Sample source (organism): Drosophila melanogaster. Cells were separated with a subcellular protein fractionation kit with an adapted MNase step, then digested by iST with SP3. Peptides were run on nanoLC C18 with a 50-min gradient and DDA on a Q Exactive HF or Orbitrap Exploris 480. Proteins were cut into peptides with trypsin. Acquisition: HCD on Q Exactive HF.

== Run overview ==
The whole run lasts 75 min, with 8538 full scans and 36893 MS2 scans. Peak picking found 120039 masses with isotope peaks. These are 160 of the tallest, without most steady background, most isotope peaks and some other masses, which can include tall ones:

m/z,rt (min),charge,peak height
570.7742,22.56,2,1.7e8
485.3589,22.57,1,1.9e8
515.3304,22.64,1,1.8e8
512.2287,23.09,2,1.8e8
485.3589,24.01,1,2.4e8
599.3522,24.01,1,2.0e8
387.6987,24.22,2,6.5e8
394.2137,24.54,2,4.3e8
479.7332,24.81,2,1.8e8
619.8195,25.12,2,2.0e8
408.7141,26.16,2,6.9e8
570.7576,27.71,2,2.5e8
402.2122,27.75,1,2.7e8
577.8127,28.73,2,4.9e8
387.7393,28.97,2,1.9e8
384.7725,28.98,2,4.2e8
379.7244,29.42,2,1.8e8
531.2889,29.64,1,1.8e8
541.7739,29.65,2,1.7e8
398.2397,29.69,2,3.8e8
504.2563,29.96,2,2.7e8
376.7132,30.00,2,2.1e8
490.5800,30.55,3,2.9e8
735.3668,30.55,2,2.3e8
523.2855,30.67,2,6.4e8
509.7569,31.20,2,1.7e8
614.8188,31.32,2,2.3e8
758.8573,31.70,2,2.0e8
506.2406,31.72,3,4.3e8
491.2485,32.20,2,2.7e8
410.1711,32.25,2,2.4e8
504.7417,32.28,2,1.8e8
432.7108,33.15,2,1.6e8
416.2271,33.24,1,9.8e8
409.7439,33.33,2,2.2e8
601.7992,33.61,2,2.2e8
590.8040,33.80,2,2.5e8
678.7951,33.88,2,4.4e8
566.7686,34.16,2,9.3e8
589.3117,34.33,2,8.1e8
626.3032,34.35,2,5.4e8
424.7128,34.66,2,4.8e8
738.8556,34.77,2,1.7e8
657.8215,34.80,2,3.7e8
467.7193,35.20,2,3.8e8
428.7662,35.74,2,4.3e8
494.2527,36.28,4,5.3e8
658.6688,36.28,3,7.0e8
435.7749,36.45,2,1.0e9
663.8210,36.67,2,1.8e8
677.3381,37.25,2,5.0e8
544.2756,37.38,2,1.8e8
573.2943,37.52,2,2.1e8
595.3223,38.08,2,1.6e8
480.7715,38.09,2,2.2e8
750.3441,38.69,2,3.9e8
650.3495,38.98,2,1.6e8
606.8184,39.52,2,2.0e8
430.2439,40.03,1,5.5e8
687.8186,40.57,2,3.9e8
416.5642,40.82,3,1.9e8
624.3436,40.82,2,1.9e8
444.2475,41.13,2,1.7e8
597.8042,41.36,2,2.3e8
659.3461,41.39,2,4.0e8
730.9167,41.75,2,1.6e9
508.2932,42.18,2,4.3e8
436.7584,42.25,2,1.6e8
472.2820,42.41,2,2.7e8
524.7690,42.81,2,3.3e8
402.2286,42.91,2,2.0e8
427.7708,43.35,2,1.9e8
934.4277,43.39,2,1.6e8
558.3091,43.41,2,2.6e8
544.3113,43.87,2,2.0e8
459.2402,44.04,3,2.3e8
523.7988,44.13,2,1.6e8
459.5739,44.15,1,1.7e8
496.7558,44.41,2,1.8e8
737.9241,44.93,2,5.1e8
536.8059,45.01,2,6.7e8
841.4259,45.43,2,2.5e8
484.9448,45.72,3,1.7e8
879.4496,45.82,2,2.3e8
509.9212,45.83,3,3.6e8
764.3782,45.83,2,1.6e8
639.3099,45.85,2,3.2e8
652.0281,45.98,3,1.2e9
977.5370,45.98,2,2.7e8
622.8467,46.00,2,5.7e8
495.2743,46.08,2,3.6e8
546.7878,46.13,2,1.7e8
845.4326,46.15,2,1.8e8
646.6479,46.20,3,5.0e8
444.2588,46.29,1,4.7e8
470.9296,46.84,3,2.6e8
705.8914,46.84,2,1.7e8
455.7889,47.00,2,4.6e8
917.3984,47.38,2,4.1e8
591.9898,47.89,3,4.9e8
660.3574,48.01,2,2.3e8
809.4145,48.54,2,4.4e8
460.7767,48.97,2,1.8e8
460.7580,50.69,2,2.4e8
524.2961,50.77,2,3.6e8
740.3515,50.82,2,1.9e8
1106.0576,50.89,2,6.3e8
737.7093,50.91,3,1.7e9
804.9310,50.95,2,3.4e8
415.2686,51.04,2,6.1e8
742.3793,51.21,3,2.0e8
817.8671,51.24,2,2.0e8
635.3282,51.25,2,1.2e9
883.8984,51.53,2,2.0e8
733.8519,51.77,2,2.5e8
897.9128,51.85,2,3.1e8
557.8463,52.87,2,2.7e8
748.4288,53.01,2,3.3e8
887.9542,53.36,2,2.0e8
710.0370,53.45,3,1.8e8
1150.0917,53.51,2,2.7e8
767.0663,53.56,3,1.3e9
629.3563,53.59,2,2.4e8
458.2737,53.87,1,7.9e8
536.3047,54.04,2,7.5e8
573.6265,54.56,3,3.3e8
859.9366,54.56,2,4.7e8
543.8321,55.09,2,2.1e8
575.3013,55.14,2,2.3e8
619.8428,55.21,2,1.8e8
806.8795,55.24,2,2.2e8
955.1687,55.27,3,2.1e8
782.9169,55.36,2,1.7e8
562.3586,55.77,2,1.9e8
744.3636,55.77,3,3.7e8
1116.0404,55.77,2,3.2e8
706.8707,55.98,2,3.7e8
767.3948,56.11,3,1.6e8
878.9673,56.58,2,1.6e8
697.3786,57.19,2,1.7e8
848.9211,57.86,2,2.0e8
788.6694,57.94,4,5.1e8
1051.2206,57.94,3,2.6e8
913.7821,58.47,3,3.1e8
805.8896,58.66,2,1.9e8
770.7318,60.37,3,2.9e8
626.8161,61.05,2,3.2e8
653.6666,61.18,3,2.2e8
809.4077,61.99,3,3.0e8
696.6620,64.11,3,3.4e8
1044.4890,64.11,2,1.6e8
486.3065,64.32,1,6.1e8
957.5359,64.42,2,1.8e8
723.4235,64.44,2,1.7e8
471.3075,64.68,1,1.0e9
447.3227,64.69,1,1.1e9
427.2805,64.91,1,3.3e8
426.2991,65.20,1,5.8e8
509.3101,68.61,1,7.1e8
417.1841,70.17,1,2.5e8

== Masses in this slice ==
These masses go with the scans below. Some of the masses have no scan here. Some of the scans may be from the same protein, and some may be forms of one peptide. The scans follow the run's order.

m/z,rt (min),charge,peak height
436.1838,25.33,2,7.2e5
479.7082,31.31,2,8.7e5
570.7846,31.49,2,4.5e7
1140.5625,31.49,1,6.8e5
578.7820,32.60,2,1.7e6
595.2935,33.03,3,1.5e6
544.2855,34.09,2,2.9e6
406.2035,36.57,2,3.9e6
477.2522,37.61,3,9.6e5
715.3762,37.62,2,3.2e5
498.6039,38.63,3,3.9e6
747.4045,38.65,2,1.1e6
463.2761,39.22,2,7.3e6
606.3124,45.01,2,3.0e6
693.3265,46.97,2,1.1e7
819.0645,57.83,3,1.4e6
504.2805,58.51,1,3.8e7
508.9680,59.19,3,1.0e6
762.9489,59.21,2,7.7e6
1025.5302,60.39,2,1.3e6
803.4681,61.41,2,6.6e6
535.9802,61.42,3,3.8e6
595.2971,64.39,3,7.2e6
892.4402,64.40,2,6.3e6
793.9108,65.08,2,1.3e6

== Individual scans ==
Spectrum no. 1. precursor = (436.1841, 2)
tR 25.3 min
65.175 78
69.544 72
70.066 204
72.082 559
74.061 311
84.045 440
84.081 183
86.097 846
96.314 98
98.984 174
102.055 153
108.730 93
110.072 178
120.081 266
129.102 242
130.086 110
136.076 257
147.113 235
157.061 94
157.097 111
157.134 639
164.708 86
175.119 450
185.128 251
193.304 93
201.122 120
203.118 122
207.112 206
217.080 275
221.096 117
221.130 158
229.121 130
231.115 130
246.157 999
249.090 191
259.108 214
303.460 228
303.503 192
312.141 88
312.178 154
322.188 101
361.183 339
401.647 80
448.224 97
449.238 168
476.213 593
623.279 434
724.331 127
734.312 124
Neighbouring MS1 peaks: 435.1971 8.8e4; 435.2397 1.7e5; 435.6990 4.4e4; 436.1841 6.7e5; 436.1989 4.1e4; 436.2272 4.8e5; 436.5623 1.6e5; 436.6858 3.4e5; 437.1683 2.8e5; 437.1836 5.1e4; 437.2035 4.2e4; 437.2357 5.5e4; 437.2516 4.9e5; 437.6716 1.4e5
Candidate peptides:
  M[Oxidation]TFDDAR - 0.99
Fragment annotation: 74.061 imm. T, 120.081 imm. F, 175.119 y1+, 221.096 a2+, 246.157 y2+, 249.090 b2+, 312.141 y5++, 361.183 y3+, 476.213 y4+, 623.279 y5+, 724.331 y6+

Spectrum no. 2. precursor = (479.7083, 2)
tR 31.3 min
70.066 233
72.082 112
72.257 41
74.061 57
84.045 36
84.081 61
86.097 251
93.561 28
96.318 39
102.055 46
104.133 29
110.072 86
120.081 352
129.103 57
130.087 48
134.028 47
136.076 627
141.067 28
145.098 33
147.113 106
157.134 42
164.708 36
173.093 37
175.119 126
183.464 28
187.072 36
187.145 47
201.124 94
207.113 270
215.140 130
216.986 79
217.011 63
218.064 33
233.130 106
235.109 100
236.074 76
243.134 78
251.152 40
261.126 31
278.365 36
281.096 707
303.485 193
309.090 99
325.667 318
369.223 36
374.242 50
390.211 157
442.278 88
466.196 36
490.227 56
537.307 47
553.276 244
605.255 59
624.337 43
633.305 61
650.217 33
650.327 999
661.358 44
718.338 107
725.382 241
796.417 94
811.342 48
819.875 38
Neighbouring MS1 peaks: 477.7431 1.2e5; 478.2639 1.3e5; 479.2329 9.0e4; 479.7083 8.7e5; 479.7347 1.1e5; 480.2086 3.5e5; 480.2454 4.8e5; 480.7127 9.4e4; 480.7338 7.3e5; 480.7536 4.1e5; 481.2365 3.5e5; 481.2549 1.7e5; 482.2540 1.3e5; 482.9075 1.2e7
Candidate peptides:
  FC[+58.0055]PYSQR - 0.90
Fragment annotation: 70.066 imm. P, 84.045 imm. Q-NH3, 120.081 imm. F, 136.076 imm. Y, 175.119 y1+, 233.130 internal PY-CO, 261.126 internal PY, 281.096 a2+, 309.090 b2+, 325.667 y5++, 390.211 y3+, 553.276 y4+, 633.305 y5-NH3+, 650.327 y5+, 811.342 y6+
Likely interfering peptide: YATSYNLK (2+), giving 147.113 y1+, 235.109 b2+, 374.242 y3+, 537.307 y4+, 624.337 y5+, 725.382 y6+, 796.417 y7+

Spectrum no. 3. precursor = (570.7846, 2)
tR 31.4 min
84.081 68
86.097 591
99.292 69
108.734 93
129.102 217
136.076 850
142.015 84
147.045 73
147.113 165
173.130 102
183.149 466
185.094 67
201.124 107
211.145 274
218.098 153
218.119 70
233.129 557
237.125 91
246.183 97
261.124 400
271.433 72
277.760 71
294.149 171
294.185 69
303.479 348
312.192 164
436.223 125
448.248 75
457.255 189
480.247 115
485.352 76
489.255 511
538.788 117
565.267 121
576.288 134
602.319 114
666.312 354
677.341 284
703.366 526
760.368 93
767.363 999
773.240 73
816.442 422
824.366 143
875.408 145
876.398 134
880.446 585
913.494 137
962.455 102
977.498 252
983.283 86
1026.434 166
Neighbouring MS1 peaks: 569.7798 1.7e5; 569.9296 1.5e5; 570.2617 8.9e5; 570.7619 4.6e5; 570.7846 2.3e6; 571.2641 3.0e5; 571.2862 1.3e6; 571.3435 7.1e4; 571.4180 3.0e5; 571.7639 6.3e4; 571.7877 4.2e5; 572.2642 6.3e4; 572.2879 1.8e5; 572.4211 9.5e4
Candidate peptides:
  YPLTTEAAM[Oxidation]K - 0.99
Fragment annotation: 84.081 imm. K-NH3, 86.097 imm. L/I, 129.102 y1-H2O+, 136.076 imm. Y, 147.113 y1+, 183.149 internal PL-CO, 211.145 internal PL, 233.129 a2+, 261.124 b2+, 294.149 y2+, 312.192 internal PLT, 436.223 y4+, 457.255 y9-CH4SO++, 480.247 y9-H2O++, 489.255 y9++, 538.788 precursor-CH4SO++, 565.267 y5+, 602.319 y6-CH4SO+, 666.312 y6+, 703.366 y7-CH4SO+, 767.363 y7+, 880.446 y8+, 977.498 y9+

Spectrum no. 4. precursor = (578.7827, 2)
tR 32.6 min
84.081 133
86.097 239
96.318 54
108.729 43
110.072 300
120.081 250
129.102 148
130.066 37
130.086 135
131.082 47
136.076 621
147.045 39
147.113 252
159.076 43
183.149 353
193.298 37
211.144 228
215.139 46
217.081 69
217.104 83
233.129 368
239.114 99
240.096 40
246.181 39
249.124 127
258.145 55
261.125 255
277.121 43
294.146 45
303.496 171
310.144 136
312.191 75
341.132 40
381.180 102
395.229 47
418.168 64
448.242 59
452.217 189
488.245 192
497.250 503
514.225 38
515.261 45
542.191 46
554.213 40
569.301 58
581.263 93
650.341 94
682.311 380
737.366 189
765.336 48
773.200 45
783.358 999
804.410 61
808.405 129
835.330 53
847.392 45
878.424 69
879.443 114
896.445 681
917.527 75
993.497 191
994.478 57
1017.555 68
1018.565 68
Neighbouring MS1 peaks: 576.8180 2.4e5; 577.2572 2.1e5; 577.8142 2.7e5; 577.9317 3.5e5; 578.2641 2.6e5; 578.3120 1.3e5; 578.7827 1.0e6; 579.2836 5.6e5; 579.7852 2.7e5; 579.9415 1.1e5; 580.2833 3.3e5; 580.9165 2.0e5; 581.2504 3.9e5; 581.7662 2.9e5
Compared with scan 3, the neutral mass is about 16.00 Da heavier. The peaks in common include that scan's b2+ and y1+. Moved by the same mass: scan 3's y2+ to 310.144, y4+ to 452.217, y5+ to 581.263, y6+ to 682.311, y7+ to 783.358.
Candidate peptides:
  YPLTTEAAM[Dioxidation]K - 0.90
Fragment annotation: 84.081 imm. K-NH3, 86.097 imm. L/I, 129.102 y1-H2O+, 130.086 y1-NH3+, 136.076 imm. Y, 147.113 y1+, 183.149 internal PL-CO, 211.144 internal PL, 215.139 internal LT, 233.129 a2+, 261.125 b2+, 310.144 y2+, 312.191 internal PLT, 381.180 y3+, 452.217 y4+, 488.245 y9-H2O++, 497.250 y9++, 581.263 y5+, 682.311 y6+, 783.358 y7+, 878.424 y8-H2O+, 896.445 y8+, 993.497 y9+

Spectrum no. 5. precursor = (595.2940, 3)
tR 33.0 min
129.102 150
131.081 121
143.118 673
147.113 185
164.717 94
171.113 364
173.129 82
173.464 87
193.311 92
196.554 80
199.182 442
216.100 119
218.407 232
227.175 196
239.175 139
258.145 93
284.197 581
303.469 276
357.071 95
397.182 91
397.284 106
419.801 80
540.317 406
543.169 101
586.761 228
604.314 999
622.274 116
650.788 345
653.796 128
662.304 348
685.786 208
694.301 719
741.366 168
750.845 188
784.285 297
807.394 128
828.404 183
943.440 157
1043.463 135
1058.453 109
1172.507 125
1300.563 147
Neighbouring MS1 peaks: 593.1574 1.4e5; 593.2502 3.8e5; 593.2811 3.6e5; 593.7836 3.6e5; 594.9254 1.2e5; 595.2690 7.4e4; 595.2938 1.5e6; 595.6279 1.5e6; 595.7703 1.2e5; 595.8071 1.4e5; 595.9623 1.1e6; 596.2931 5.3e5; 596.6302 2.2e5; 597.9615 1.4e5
Candidate peptides:
  GIIISGANDDSHPNM[Oxidation]VK - 0.99
Fragment annotation: 129.102 y1-H2O+, 143.118 a2+, 147.113 y1+, 171.113 b2+, 199.182 internal II-CO, 216.100 internal SGA, 227.175 internal II, 258.145 internal ISG, 284.197 b3+, 397.284 b4+, 540.317 y5-CH4SO+, 586.761 y10++, 604.314 y5+, 622.274 y11++, 650.788 y12++, 662.304 y13-CH4SO++, 685.786 y13-NH3++, 694.301 y13++, 741.366 y6+, 750.845 y14++, 807.394 y15++, 828.404 y7+, 943.440 y8+, 1058.453 y9+, 1172.507 y10+, 1300.563 y12+

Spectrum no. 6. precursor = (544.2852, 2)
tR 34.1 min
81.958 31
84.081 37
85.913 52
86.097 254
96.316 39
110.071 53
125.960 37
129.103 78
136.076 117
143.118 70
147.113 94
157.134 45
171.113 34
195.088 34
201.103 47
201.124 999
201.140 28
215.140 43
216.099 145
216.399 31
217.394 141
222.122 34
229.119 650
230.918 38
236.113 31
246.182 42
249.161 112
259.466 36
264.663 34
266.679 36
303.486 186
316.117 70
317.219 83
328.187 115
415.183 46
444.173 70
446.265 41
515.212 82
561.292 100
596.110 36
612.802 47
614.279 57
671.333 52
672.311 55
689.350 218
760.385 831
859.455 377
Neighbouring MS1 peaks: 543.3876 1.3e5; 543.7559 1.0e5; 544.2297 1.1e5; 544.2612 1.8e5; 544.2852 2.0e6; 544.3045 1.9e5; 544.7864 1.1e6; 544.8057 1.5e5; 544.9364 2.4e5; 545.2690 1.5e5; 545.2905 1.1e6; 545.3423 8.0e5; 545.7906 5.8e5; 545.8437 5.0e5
Candidate peptides:
  DLVAQDEAVK - 0.99
Fragment annotation: 84.081 imm. K-NH3, 86.097 imm. L/I, 129.103 y1-H2O+, 143.118 internal VA-CO, 147.113 y1+, 171.113 internal VA, 201.124 a2+, 229.119 b2+, 246.182 y2+, 316.117 internal DEA, 317.219 y3+, 328.187 b3+, 415.183 internal DEAV, 444.173 internal AQDE, 446.265 y4+, 561.292 y5+, 671.333 y6-H2O+, 689.350 y6+, 760.385 y7+, 859.455 y8+

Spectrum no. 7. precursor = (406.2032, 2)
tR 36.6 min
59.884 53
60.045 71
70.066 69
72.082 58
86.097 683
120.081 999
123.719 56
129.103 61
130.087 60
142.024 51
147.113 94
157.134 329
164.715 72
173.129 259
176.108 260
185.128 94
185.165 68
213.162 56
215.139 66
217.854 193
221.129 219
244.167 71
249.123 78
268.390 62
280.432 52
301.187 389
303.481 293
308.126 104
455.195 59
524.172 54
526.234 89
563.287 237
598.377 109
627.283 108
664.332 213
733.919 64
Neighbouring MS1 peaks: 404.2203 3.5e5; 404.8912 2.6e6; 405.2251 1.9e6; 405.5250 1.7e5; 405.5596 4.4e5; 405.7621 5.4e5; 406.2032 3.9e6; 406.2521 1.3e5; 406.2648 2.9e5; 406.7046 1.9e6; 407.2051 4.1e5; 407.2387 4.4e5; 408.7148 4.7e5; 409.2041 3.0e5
Candidate peptides:
  FTFDGPK - 0.95
Fragment annotation: 70.066 imm. P, 120.081 imm. F, 129.103 y1-H2O+, 130.087 y1-NH3+, 147.113 y1+, 221.129 a2+, 244.167 y2+, 249.123 b2+, 301.187 y3+, 563.287 y5+, 664.332 y6+

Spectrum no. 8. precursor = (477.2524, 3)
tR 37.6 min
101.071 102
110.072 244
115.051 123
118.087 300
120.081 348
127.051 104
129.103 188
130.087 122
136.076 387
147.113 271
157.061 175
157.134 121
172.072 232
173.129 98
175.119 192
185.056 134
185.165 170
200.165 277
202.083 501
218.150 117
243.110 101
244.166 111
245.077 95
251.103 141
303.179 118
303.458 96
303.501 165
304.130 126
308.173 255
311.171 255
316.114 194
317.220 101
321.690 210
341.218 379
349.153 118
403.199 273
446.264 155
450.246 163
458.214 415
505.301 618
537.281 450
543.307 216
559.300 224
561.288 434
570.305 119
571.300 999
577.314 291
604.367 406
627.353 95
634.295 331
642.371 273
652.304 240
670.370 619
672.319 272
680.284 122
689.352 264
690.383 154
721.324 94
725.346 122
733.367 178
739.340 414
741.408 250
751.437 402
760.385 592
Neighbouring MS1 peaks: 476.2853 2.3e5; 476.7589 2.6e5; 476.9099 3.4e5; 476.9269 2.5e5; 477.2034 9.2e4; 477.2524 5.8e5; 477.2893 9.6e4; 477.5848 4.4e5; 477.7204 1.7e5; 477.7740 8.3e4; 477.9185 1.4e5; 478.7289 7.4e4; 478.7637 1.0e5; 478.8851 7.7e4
Compared with scan 6, this peptide measures about 342.18 Da heavier. The peaks in common include scan 6's y1+, y3+, y4+, y5+, y6+ and y7+. Shifted by that mass: that scan's b2+ to 571.300 (b4+ here), b3+ to 670.370 (b5+ here).
Candidate peptides:
  WRDLVAQDEAVK - 0.99
Fragment annotation: 101.071 imm. Q, 129.103 y1-H2O+, 130.087 y1-NH3+, 147.113 y1+, 316.114 internal DEA, 317.220 y3+, 446.264 y4+, 458.214 b3+, 543.307 a4+, 561.288 y5+, 571.300 b4+, 642.371 a5+, 670.370 b5+, 672.319 y6-NH3+, 689.352 y6+, 741.408 b6+, 760.385 y7+
Likely interfering peptide: GLHPTAISDSFQR (3+), giving 175.119 y1+, 303.179 y2+, 308.173 b3+, 450.246 y3+, 537.281 y4+, 577.314 b6+, 652.304 y5+, 739.340 y6+

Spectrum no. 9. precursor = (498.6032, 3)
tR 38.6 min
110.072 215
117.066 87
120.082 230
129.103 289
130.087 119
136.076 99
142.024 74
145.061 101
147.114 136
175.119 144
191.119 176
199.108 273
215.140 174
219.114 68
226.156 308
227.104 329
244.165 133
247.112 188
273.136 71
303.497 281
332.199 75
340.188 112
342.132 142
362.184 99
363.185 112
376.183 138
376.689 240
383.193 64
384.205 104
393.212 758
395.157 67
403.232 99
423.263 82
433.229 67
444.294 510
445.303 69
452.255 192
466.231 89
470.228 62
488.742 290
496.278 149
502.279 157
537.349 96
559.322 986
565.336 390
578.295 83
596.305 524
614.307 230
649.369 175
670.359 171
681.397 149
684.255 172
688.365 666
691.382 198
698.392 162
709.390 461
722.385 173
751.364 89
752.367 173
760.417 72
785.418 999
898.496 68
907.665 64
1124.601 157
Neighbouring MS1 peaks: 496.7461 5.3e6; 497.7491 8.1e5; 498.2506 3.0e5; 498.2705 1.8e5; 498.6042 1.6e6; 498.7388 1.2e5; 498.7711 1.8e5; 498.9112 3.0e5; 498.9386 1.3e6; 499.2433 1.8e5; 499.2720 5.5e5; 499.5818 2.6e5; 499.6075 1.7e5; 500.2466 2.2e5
Candidate peptides:
  GSPKPEIPEDGVLR - 0.99
Fragment annotation: 117.066 a2+, 145.061 b2+, 175.119 y1+, 199.108 internal PE-CO, 226.156 internal PK, 227.104 internal PE, 340.188 internal PEI, 342.132 internal PED, 384.205 y7-H2O++, 393.212 y7++, 444.294 y4+, 452.255 internal PKPE, 559.322 y5+, 565.336 internal PKPEI, 578.295 b6-H2O+, 596.305 b6+, 670.359 y6-H2O+, 681.397 a7+, 688.365 y6+, 691.382 b7-H2O+, 709.390 b7+, 785.418 y7+, 898.496 y8+, 1124.601 y10+

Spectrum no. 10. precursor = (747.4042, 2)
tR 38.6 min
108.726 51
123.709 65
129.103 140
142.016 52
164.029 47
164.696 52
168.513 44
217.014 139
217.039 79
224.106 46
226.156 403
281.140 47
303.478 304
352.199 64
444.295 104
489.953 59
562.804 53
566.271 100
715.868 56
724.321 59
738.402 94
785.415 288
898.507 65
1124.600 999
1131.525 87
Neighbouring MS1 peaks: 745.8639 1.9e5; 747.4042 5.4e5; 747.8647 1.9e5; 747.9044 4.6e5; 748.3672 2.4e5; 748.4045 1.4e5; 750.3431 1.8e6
Same neutral mass as scan 9, in a different charge state and at about the same time. Recurring here: scan 9's y4+, y7+, y8+ and y10+.
Candidate peptides:
  GSPKPEIPEDGVLR - 0.90
Fragment annotation: 224.106 b3-H2O+, 226.156 internal PK, 352.199 b4-H2O+, 444.295 y4+, 562.804 y10++, 738.402 precursor-H2O++, 785.415 y7+, 898.507 y8+, 1124.600 y10+

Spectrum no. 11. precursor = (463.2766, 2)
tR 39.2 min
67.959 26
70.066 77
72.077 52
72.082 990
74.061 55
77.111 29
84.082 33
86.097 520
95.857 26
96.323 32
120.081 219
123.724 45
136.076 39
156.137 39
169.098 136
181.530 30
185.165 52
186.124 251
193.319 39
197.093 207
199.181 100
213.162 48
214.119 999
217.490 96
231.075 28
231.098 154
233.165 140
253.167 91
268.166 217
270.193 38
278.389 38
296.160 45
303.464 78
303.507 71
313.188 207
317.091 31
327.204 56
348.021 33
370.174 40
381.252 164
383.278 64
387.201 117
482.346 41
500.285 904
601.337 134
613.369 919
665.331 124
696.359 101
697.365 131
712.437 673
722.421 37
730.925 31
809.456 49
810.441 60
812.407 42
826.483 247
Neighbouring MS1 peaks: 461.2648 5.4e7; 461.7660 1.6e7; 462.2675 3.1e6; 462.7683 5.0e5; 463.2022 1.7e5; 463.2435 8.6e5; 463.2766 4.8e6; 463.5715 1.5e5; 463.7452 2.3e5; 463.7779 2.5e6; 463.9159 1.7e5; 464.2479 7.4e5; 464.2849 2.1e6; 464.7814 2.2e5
Candidate peptides:
  VNVLIRPD - 0.99
Fragment annotation: 70.066 imm. P, 72.082 imm. V, 86.097 imm. L/I, 185.165 internal VL-CO, 186.124 a2+, 197.093 b2-NH3+, 213.162 internal VL, 214.119 b2+, 231.098 y2+, 270.193 internal IR, 296.160 b3-NH3+, 313.188 b3+, 327.204 internal NVL, 370.174 y3-NH3+, 383.278 internal LIR, 387.201 y3+, 482.346 internal VLIR, 500.285 y4+, 613.369 y5+, 712.437 y6+, 809.456 y7-NH3+, 826.483 y7+

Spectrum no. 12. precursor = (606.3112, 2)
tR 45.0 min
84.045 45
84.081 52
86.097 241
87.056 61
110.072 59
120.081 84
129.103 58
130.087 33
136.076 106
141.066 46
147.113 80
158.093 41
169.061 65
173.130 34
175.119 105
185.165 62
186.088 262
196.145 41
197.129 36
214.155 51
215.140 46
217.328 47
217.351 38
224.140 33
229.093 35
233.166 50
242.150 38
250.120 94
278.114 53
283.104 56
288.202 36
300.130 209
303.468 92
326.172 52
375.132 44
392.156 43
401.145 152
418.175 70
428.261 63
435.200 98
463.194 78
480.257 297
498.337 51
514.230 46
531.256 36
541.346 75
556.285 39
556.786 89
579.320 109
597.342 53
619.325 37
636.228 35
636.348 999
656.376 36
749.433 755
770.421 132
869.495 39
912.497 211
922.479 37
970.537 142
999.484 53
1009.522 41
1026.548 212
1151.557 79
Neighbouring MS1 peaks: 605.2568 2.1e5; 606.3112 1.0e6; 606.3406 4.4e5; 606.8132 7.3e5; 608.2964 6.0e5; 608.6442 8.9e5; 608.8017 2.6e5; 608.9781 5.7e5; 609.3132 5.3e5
Candidate peptides:
  ANNYLGVGFTR - 0.99
Fragment annotation: 86.097 imm. L/I, 87.056 imm. N, 120.081 imm. F, 136.076 imm. Y, 158.093 a2+, 169.061 b2-NH3+, 175.119 y1+, 186.088 b2+, 229.093 internal NN, 250.120 internal NY-CO, 278.114 internal NY, 283.104 b3-NH3+, 300.130 b3+, 392.156 internal NNY, 435.200 a4+, 463.194 b4+, 480.257 y4+, 579.320 y5+, 619.325 y6-NH3+, 636.348 y6+, 749.433 y7+, 912.497 y8+, 1009.522 y9-NH3+, 1026.548 y9+

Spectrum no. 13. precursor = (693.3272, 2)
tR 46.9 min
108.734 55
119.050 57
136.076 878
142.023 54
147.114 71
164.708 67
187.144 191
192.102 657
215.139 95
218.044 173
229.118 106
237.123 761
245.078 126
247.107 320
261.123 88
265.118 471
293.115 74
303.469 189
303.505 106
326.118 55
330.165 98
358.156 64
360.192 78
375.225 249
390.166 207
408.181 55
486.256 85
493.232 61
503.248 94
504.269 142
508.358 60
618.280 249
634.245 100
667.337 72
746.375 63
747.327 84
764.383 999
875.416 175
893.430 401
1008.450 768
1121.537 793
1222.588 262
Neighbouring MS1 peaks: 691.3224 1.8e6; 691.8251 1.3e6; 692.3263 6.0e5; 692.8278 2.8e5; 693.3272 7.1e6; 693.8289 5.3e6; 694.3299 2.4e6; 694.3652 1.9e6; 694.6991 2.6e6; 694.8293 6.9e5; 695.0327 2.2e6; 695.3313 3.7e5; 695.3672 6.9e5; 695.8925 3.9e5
Candidate peptides:
  YTLDEPYELDK - 0.99
Fragment annotation: 136.076 imm. Y, 147.114 y1+, 187.144 internal TL-CO, 215.139 internal TL, 229.118 internal LD, 237.123 a2+, 245.078 internal DE, 247.107 b2-H2O+, 261.123 internal PY, 265.118 b2+, 293.115 internal YE, 330.165 internal TLD, 360.192 b3-H2O+, 375.225 y3+, 390.166 internal EPY, 486.256 y4-H2O+, 493.232 b4+, 503.248 internal PYEL, 504.269 y4+, 618.280 internal PYELD, 667.337 y5+, 746.375 y6-H2O+, 764.383 y6+, 875.416 y7-H2O+, 893.430 y7+, 1008.450 y8+, 1121.537 y9+, 1222.588 y10+

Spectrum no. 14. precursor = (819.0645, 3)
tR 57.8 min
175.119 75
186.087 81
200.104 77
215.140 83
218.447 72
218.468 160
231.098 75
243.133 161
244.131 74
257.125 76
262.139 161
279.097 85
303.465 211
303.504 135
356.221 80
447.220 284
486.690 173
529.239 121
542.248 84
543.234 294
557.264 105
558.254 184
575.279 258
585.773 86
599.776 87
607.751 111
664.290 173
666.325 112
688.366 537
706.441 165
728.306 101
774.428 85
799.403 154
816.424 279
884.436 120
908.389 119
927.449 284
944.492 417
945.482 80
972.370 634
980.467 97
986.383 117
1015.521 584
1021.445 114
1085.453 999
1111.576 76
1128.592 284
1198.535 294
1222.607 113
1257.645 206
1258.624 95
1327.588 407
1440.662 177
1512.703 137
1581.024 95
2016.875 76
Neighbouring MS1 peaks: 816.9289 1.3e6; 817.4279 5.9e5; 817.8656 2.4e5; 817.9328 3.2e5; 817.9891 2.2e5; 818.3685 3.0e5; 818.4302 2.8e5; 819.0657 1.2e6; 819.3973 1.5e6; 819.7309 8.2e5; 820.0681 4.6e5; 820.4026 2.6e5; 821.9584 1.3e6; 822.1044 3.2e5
Candidate peptides:
  VSM[Oxidation]HQEEDIIELAQQIQNADK - 0.99
Fragment annotation: 186.087 internal NA, 200.104 internal AQ, 215.140 internal IE-CO, 243.133 internal IE, 244.131 y2-H2O+, 257.125 internal QQ, 262.139 y2+, 356.221 internal IIE, 447.220 y4+, 486.690 b8++, 543.234 b9++, 557.264 y5-H2O+, 558.254 y5-NH3+, 575.279 y5+, 599.776 b10++, 664.290 b11++, 688.366 y6+, 728.306 b6+, 799.403 y7-NH3+, 816.424 y7+, 927.449 y8-NH3+, 944.492 y8+, 972.370 b8+, 1015.521 y9+, 1085.453 b9+, 1111.576 y10-NH3+, 1128.592 y10+, 1198.535 b10+, 1257.645 y11+, 1327.588 b11+, 1440.662 b12+

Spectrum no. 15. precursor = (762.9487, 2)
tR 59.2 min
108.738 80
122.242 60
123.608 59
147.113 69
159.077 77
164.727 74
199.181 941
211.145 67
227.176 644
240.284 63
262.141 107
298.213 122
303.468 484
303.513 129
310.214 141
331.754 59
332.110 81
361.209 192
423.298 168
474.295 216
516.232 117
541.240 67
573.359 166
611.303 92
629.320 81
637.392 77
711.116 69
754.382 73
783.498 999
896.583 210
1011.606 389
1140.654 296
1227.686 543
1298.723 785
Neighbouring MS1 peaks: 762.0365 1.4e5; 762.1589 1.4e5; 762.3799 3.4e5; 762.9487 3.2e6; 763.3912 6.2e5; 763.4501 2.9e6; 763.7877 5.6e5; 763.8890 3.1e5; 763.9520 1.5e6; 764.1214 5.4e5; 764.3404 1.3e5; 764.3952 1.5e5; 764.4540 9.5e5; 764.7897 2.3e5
Candidate peptides:
  LLASEDLPIVIVDK - 0.99
Fragment annotation: 147.113 y1+, 159.077 internal AS, 199.181 a2+, 211.145 internal LP, 227.176 b2+, 262.141 y2+, 298.213 b3+, 310.214 internal PIV, 332.110 internal SED, 361.209 y3+, 423.298 internal LPIV, 474.295 y4+, 573.359 y5+, 611.303 b6-H2O+, 629.320 b6+, 637.392 internal PIVIVD, 783.498 y7+, 896.583 y8+, 1011.606 y9+, 1140.654 y10+, 1227.686 y11+, 1298.723 y12+

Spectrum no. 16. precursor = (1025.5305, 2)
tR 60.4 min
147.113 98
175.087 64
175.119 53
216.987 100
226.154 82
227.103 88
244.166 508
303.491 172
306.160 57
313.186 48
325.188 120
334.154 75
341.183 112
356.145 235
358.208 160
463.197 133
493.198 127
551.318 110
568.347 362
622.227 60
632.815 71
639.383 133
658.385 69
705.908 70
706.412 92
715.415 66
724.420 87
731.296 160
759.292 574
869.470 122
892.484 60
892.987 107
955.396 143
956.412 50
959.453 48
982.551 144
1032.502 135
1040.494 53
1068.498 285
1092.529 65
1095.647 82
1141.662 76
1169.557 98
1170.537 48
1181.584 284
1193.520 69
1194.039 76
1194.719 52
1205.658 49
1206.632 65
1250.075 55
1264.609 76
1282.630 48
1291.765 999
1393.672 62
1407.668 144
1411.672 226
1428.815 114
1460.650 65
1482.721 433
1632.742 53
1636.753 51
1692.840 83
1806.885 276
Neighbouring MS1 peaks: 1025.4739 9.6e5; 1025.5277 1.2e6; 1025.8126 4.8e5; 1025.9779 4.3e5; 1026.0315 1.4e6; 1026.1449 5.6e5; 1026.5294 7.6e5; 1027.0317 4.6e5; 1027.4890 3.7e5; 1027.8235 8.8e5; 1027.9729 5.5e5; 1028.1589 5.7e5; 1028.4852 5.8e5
Candidate peptides: unassigned

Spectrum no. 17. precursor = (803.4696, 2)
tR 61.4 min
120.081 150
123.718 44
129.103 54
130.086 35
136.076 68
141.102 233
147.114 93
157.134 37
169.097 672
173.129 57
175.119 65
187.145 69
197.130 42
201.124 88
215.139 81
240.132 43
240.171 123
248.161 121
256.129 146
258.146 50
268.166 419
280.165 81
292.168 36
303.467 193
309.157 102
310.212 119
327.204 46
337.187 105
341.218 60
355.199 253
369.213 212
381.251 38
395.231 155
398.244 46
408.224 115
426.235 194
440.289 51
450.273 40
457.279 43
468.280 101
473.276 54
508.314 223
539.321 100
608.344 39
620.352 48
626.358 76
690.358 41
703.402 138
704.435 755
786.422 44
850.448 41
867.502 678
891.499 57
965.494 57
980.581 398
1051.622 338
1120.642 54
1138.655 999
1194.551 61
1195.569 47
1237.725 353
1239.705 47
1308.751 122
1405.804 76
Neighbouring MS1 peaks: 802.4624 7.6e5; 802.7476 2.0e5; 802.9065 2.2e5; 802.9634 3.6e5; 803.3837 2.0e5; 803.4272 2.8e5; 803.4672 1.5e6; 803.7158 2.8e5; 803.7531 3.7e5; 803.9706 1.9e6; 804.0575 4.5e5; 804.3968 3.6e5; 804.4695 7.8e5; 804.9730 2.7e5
Candidate peptides:
  LSPAVSAIYPVLFTK - 0.99
Fragment annotation: 120.081 imm. F, 129.103 y1-H2O+, 130.086 y1-NH3+, 136.076 imm. Y, 141.102 internal PA-CO, 147.114 y1+, 169.097 internal PA, 173.129 a2+, 197.130 internal PV, 201.124 b2+, 248.161 y2+, 256.129 internal SPA, 258.146 internal AVS, 268.166 internal PAV, 280.165 b3-H2O+, 310.212 internal PVL, 341.218 a4+, 355.199 internal SPAV, 369.213 b4+, 395.231 y3+, 426.235 internal PAVSA, 440.289 a5+, 450.273 b5-H2O+, 457.279 internal PVLF, 468.280 b5+, 473.276 internal IYPV, 508.314 y4+, 539.321 internal PAVSAI, 608.344 b7-H2O+, 626.358 b7+, 703.402 y13++, 704.435 y6+, 867.502 y7+, 980.581 y8+, 1051.622 y9+, 1120.642 y10-H2O+, 1138.655 y10+, 1237.725 y11+, 1308.751 y12+, 1405.804 y13+

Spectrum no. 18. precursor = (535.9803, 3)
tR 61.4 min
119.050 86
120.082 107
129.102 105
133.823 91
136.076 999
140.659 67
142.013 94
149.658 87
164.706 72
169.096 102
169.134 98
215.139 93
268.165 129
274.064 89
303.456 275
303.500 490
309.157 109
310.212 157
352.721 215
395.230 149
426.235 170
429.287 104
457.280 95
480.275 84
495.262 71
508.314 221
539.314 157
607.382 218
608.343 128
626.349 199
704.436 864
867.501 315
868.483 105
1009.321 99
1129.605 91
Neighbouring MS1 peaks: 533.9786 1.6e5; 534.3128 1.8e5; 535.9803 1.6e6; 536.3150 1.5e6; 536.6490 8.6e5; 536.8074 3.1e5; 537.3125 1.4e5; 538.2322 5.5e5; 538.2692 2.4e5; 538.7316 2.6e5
The same neutral mass as scan 17, in a different charge state and at about the same time. The peaks in common include scan 17's b7+, y3+, y4+, y6+ and y7+.
Candidate peptides:
  LSPAVSAIYPVLFTK - 0.90
Fragment annotation: 120.082 imm. F, 129.102 y1-H2O+, 136.076 imm. Y, 169.096 internal PA, 268.165 internal PAV, 310.212 internal PVL, 352.721 y6++, 395.230 y3+, 426.235 internal PAVSA, 457.280 internal PVLF, 508.314 y4+, 607.382 y5+, 608.343 b7-H2O+, 626.349 b7+, 704.436 y6+, 867.501 y7+

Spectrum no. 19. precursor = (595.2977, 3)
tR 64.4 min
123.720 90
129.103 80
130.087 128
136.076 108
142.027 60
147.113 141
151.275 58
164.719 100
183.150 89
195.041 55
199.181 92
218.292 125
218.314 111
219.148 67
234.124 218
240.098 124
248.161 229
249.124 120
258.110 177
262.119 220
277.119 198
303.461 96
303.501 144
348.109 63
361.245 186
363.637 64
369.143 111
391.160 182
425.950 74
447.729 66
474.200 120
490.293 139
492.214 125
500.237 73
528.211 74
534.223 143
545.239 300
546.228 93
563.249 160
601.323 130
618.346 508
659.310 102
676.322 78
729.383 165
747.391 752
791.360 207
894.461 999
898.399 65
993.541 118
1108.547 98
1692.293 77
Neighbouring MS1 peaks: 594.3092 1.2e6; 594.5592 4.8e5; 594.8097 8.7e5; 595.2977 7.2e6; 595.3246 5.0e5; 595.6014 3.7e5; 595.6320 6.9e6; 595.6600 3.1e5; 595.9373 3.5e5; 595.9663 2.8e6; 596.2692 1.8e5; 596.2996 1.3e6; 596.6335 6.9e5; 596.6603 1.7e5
Candidate peptides:
  NFETALDVFEQEITK - 0.99
Fragment annotation: 129.103 y1-H2O+, 130.087 y1-NH3+, 147.113 y1+, 234.124 a2+, 240.098 internal EQ-H2O, 248.161 y2+, 249.124 internal FE-CO, 258.110 internal EQ, 262.119 b2+, 277.119 internal FE, 361.245 y3+, 391.160 b3+, 447.729 y7++, 474.200 b4-H2O+, 490.293 y4+, 492.214 b4+, 500.237 internal EQEI, 534.223 internal FEQE, 545.239 b5-H2O+, 546.228 b5-NH3+, 563.249 b5+, 601.323 y5-NH3+, 618.346 y5+, 659.310 b6-NH3+, 729.383 y6-H2O+, 747.391 y6+, 791.360 b7+, 894.461 y7+, 993.541 y8+, 1108.547 y9+

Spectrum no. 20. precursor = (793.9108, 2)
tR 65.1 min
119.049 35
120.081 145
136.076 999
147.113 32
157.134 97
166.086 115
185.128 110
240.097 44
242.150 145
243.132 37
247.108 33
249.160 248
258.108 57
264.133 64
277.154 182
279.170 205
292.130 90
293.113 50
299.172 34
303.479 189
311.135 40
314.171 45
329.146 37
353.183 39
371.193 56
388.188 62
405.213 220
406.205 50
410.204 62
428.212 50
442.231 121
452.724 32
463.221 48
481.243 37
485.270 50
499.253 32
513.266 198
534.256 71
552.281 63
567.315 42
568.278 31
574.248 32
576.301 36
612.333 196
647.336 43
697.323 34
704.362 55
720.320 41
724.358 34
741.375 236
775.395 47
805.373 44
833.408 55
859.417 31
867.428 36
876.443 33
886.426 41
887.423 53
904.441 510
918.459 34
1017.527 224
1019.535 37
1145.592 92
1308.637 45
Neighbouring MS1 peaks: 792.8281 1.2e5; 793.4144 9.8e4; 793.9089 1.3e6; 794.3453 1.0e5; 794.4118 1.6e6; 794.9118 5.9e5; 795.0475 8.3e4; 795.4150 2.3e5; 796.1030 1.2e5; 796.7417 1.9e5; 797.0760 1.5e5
Candidate peptides:
  ALEQAVEYIQYLF - 0.99
Fragment annotation: 120.081 imm. F, 136.076 imm. Y, 157.134 a2+, 166.086 y1+, 185.128 b2+, 240.097 internal EQ-H2O, 242.150 internal IQ, 243.132 internal LE, 249.160 internal YI-CO, 258.108 internal EQ, 264.133 internal QY-CO, 277.154 internal YI, 279.170 y2+, 292.130 internal QY, 293.113 internal EY, 299.172 internal QAV, 311.135 internal EQA-H2O, 314.171 b3+, 329.146 internal EQA, 353.183 internal LEQ-H2O, 371.193 internal LEQ, 405.213 internal YIQ, 428.212 internal EQAV, 442.231 b4+, 463.221 internal AVEY, 485.270 a5+, 513.266 b5+, 534.256 internal EYIQ, 552.281 y4-H2O+, 568.278 internal YIQY, 612.333 b6+, 724.358 b7-NH3+, 741.375 b7+, 876.443 a8+, 886.426 b8-H2O+, 887.423 b8-NH3+, 904.441 b8+, 1017.527 b9+, 1145.592 b10+, 1308.637 b11+

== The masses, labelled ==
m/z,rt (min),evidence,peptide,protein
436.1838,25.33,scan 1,M[Oxidation]TFDDAR,CG6153
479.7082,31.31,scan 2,FC[+58.0055]PYSQR,GstO2
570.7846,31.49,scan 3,YPLTTEAAM[Oxidation]K,RpL23a
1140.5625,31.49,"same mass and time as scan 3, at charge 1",YPLTTEAAM[Oxidation]K,RpL23a
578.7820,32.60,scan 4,YPLTTEAAM[Dioxidation]K,RpL23a
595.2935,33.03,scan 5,GIIISGANDDSHPNM[Oxidation]VK,CG6153
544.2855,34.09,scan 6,DLVAQDEAVK,GstO2
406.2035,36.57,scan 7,FTFDGPK,IP09589p (Q9VGV0)
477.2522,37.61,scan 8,WRDLVAQDEAVK,GstO2
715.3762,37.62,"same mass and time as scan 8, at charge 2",WRDLVAQDEAVK,GstO2
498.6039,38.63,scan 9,GSPKPEIPEDGVLR,GstO2
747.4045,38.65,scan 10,GSPKPEIPEDGVLR,GstO2
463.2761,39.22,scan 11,VNVLIRPD,RpL23a
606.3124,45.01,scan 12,ANNYLGVGFTR,IP09589p (Q9VGV0)
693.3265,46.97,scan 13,YTLDEPYELDK,GstO2
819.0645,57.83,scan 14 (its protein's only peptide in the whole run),VSM[Oxidation]HQEEDIIELAQQIQNADK,SD27954p (A8E789) (rests on one peptide)
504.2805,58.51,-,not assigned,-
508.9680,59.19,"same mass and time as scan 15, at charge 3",LLASEDLPIVIVDK,IP09589p (Q9VGV0)
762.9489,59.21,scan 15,LLASEDLPIVIVDK,IP09589p (Q9VGV0)
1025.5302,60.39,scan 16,not assigned,-
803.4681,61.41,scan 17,LSPAVSAIYPVLFTK,GstO2
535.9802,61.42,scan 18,LSPAVSAIYPVLFTK,GstO2
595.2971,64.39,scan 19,NFETALDVFEQEITK,GstO2
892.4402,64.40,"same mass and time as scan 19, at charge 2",NFETALDVFEQEITK,GstO2
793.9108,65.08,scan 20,ALEQAVEYIQYLF,IP09589p (Q9VGV0)

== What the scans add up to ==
- Scans 1 and 5: 2 peptides of PITH domain-containing protein CG6153 (CG6153, Q9VK68). These scans cover residues 90-106 and 114-120 of its 211 residues.
- Scans 2, 6, 8, 9, 10, 13, 17, 18 and 19: 7 peptides of LD27185p (GstO2, Q7K206). These scans cover residues 28-41, 47-53, 140-154, 163-177, 207-217 and 226-237 of its 267 residues.
- Scans 3, 4 and 11: 2 peptides of IP17216p (RpL23a, A1A6X4). These scans cover residues 192-201 and 237-244 of its 269 residues.
- Scans 7, 12, 15 and 20: 4 peptides of IP09589p (Dmel\CG14695, Q9VGV0). These scans cover residues 35-41, 195-219 and 277-289 of its 289 residues.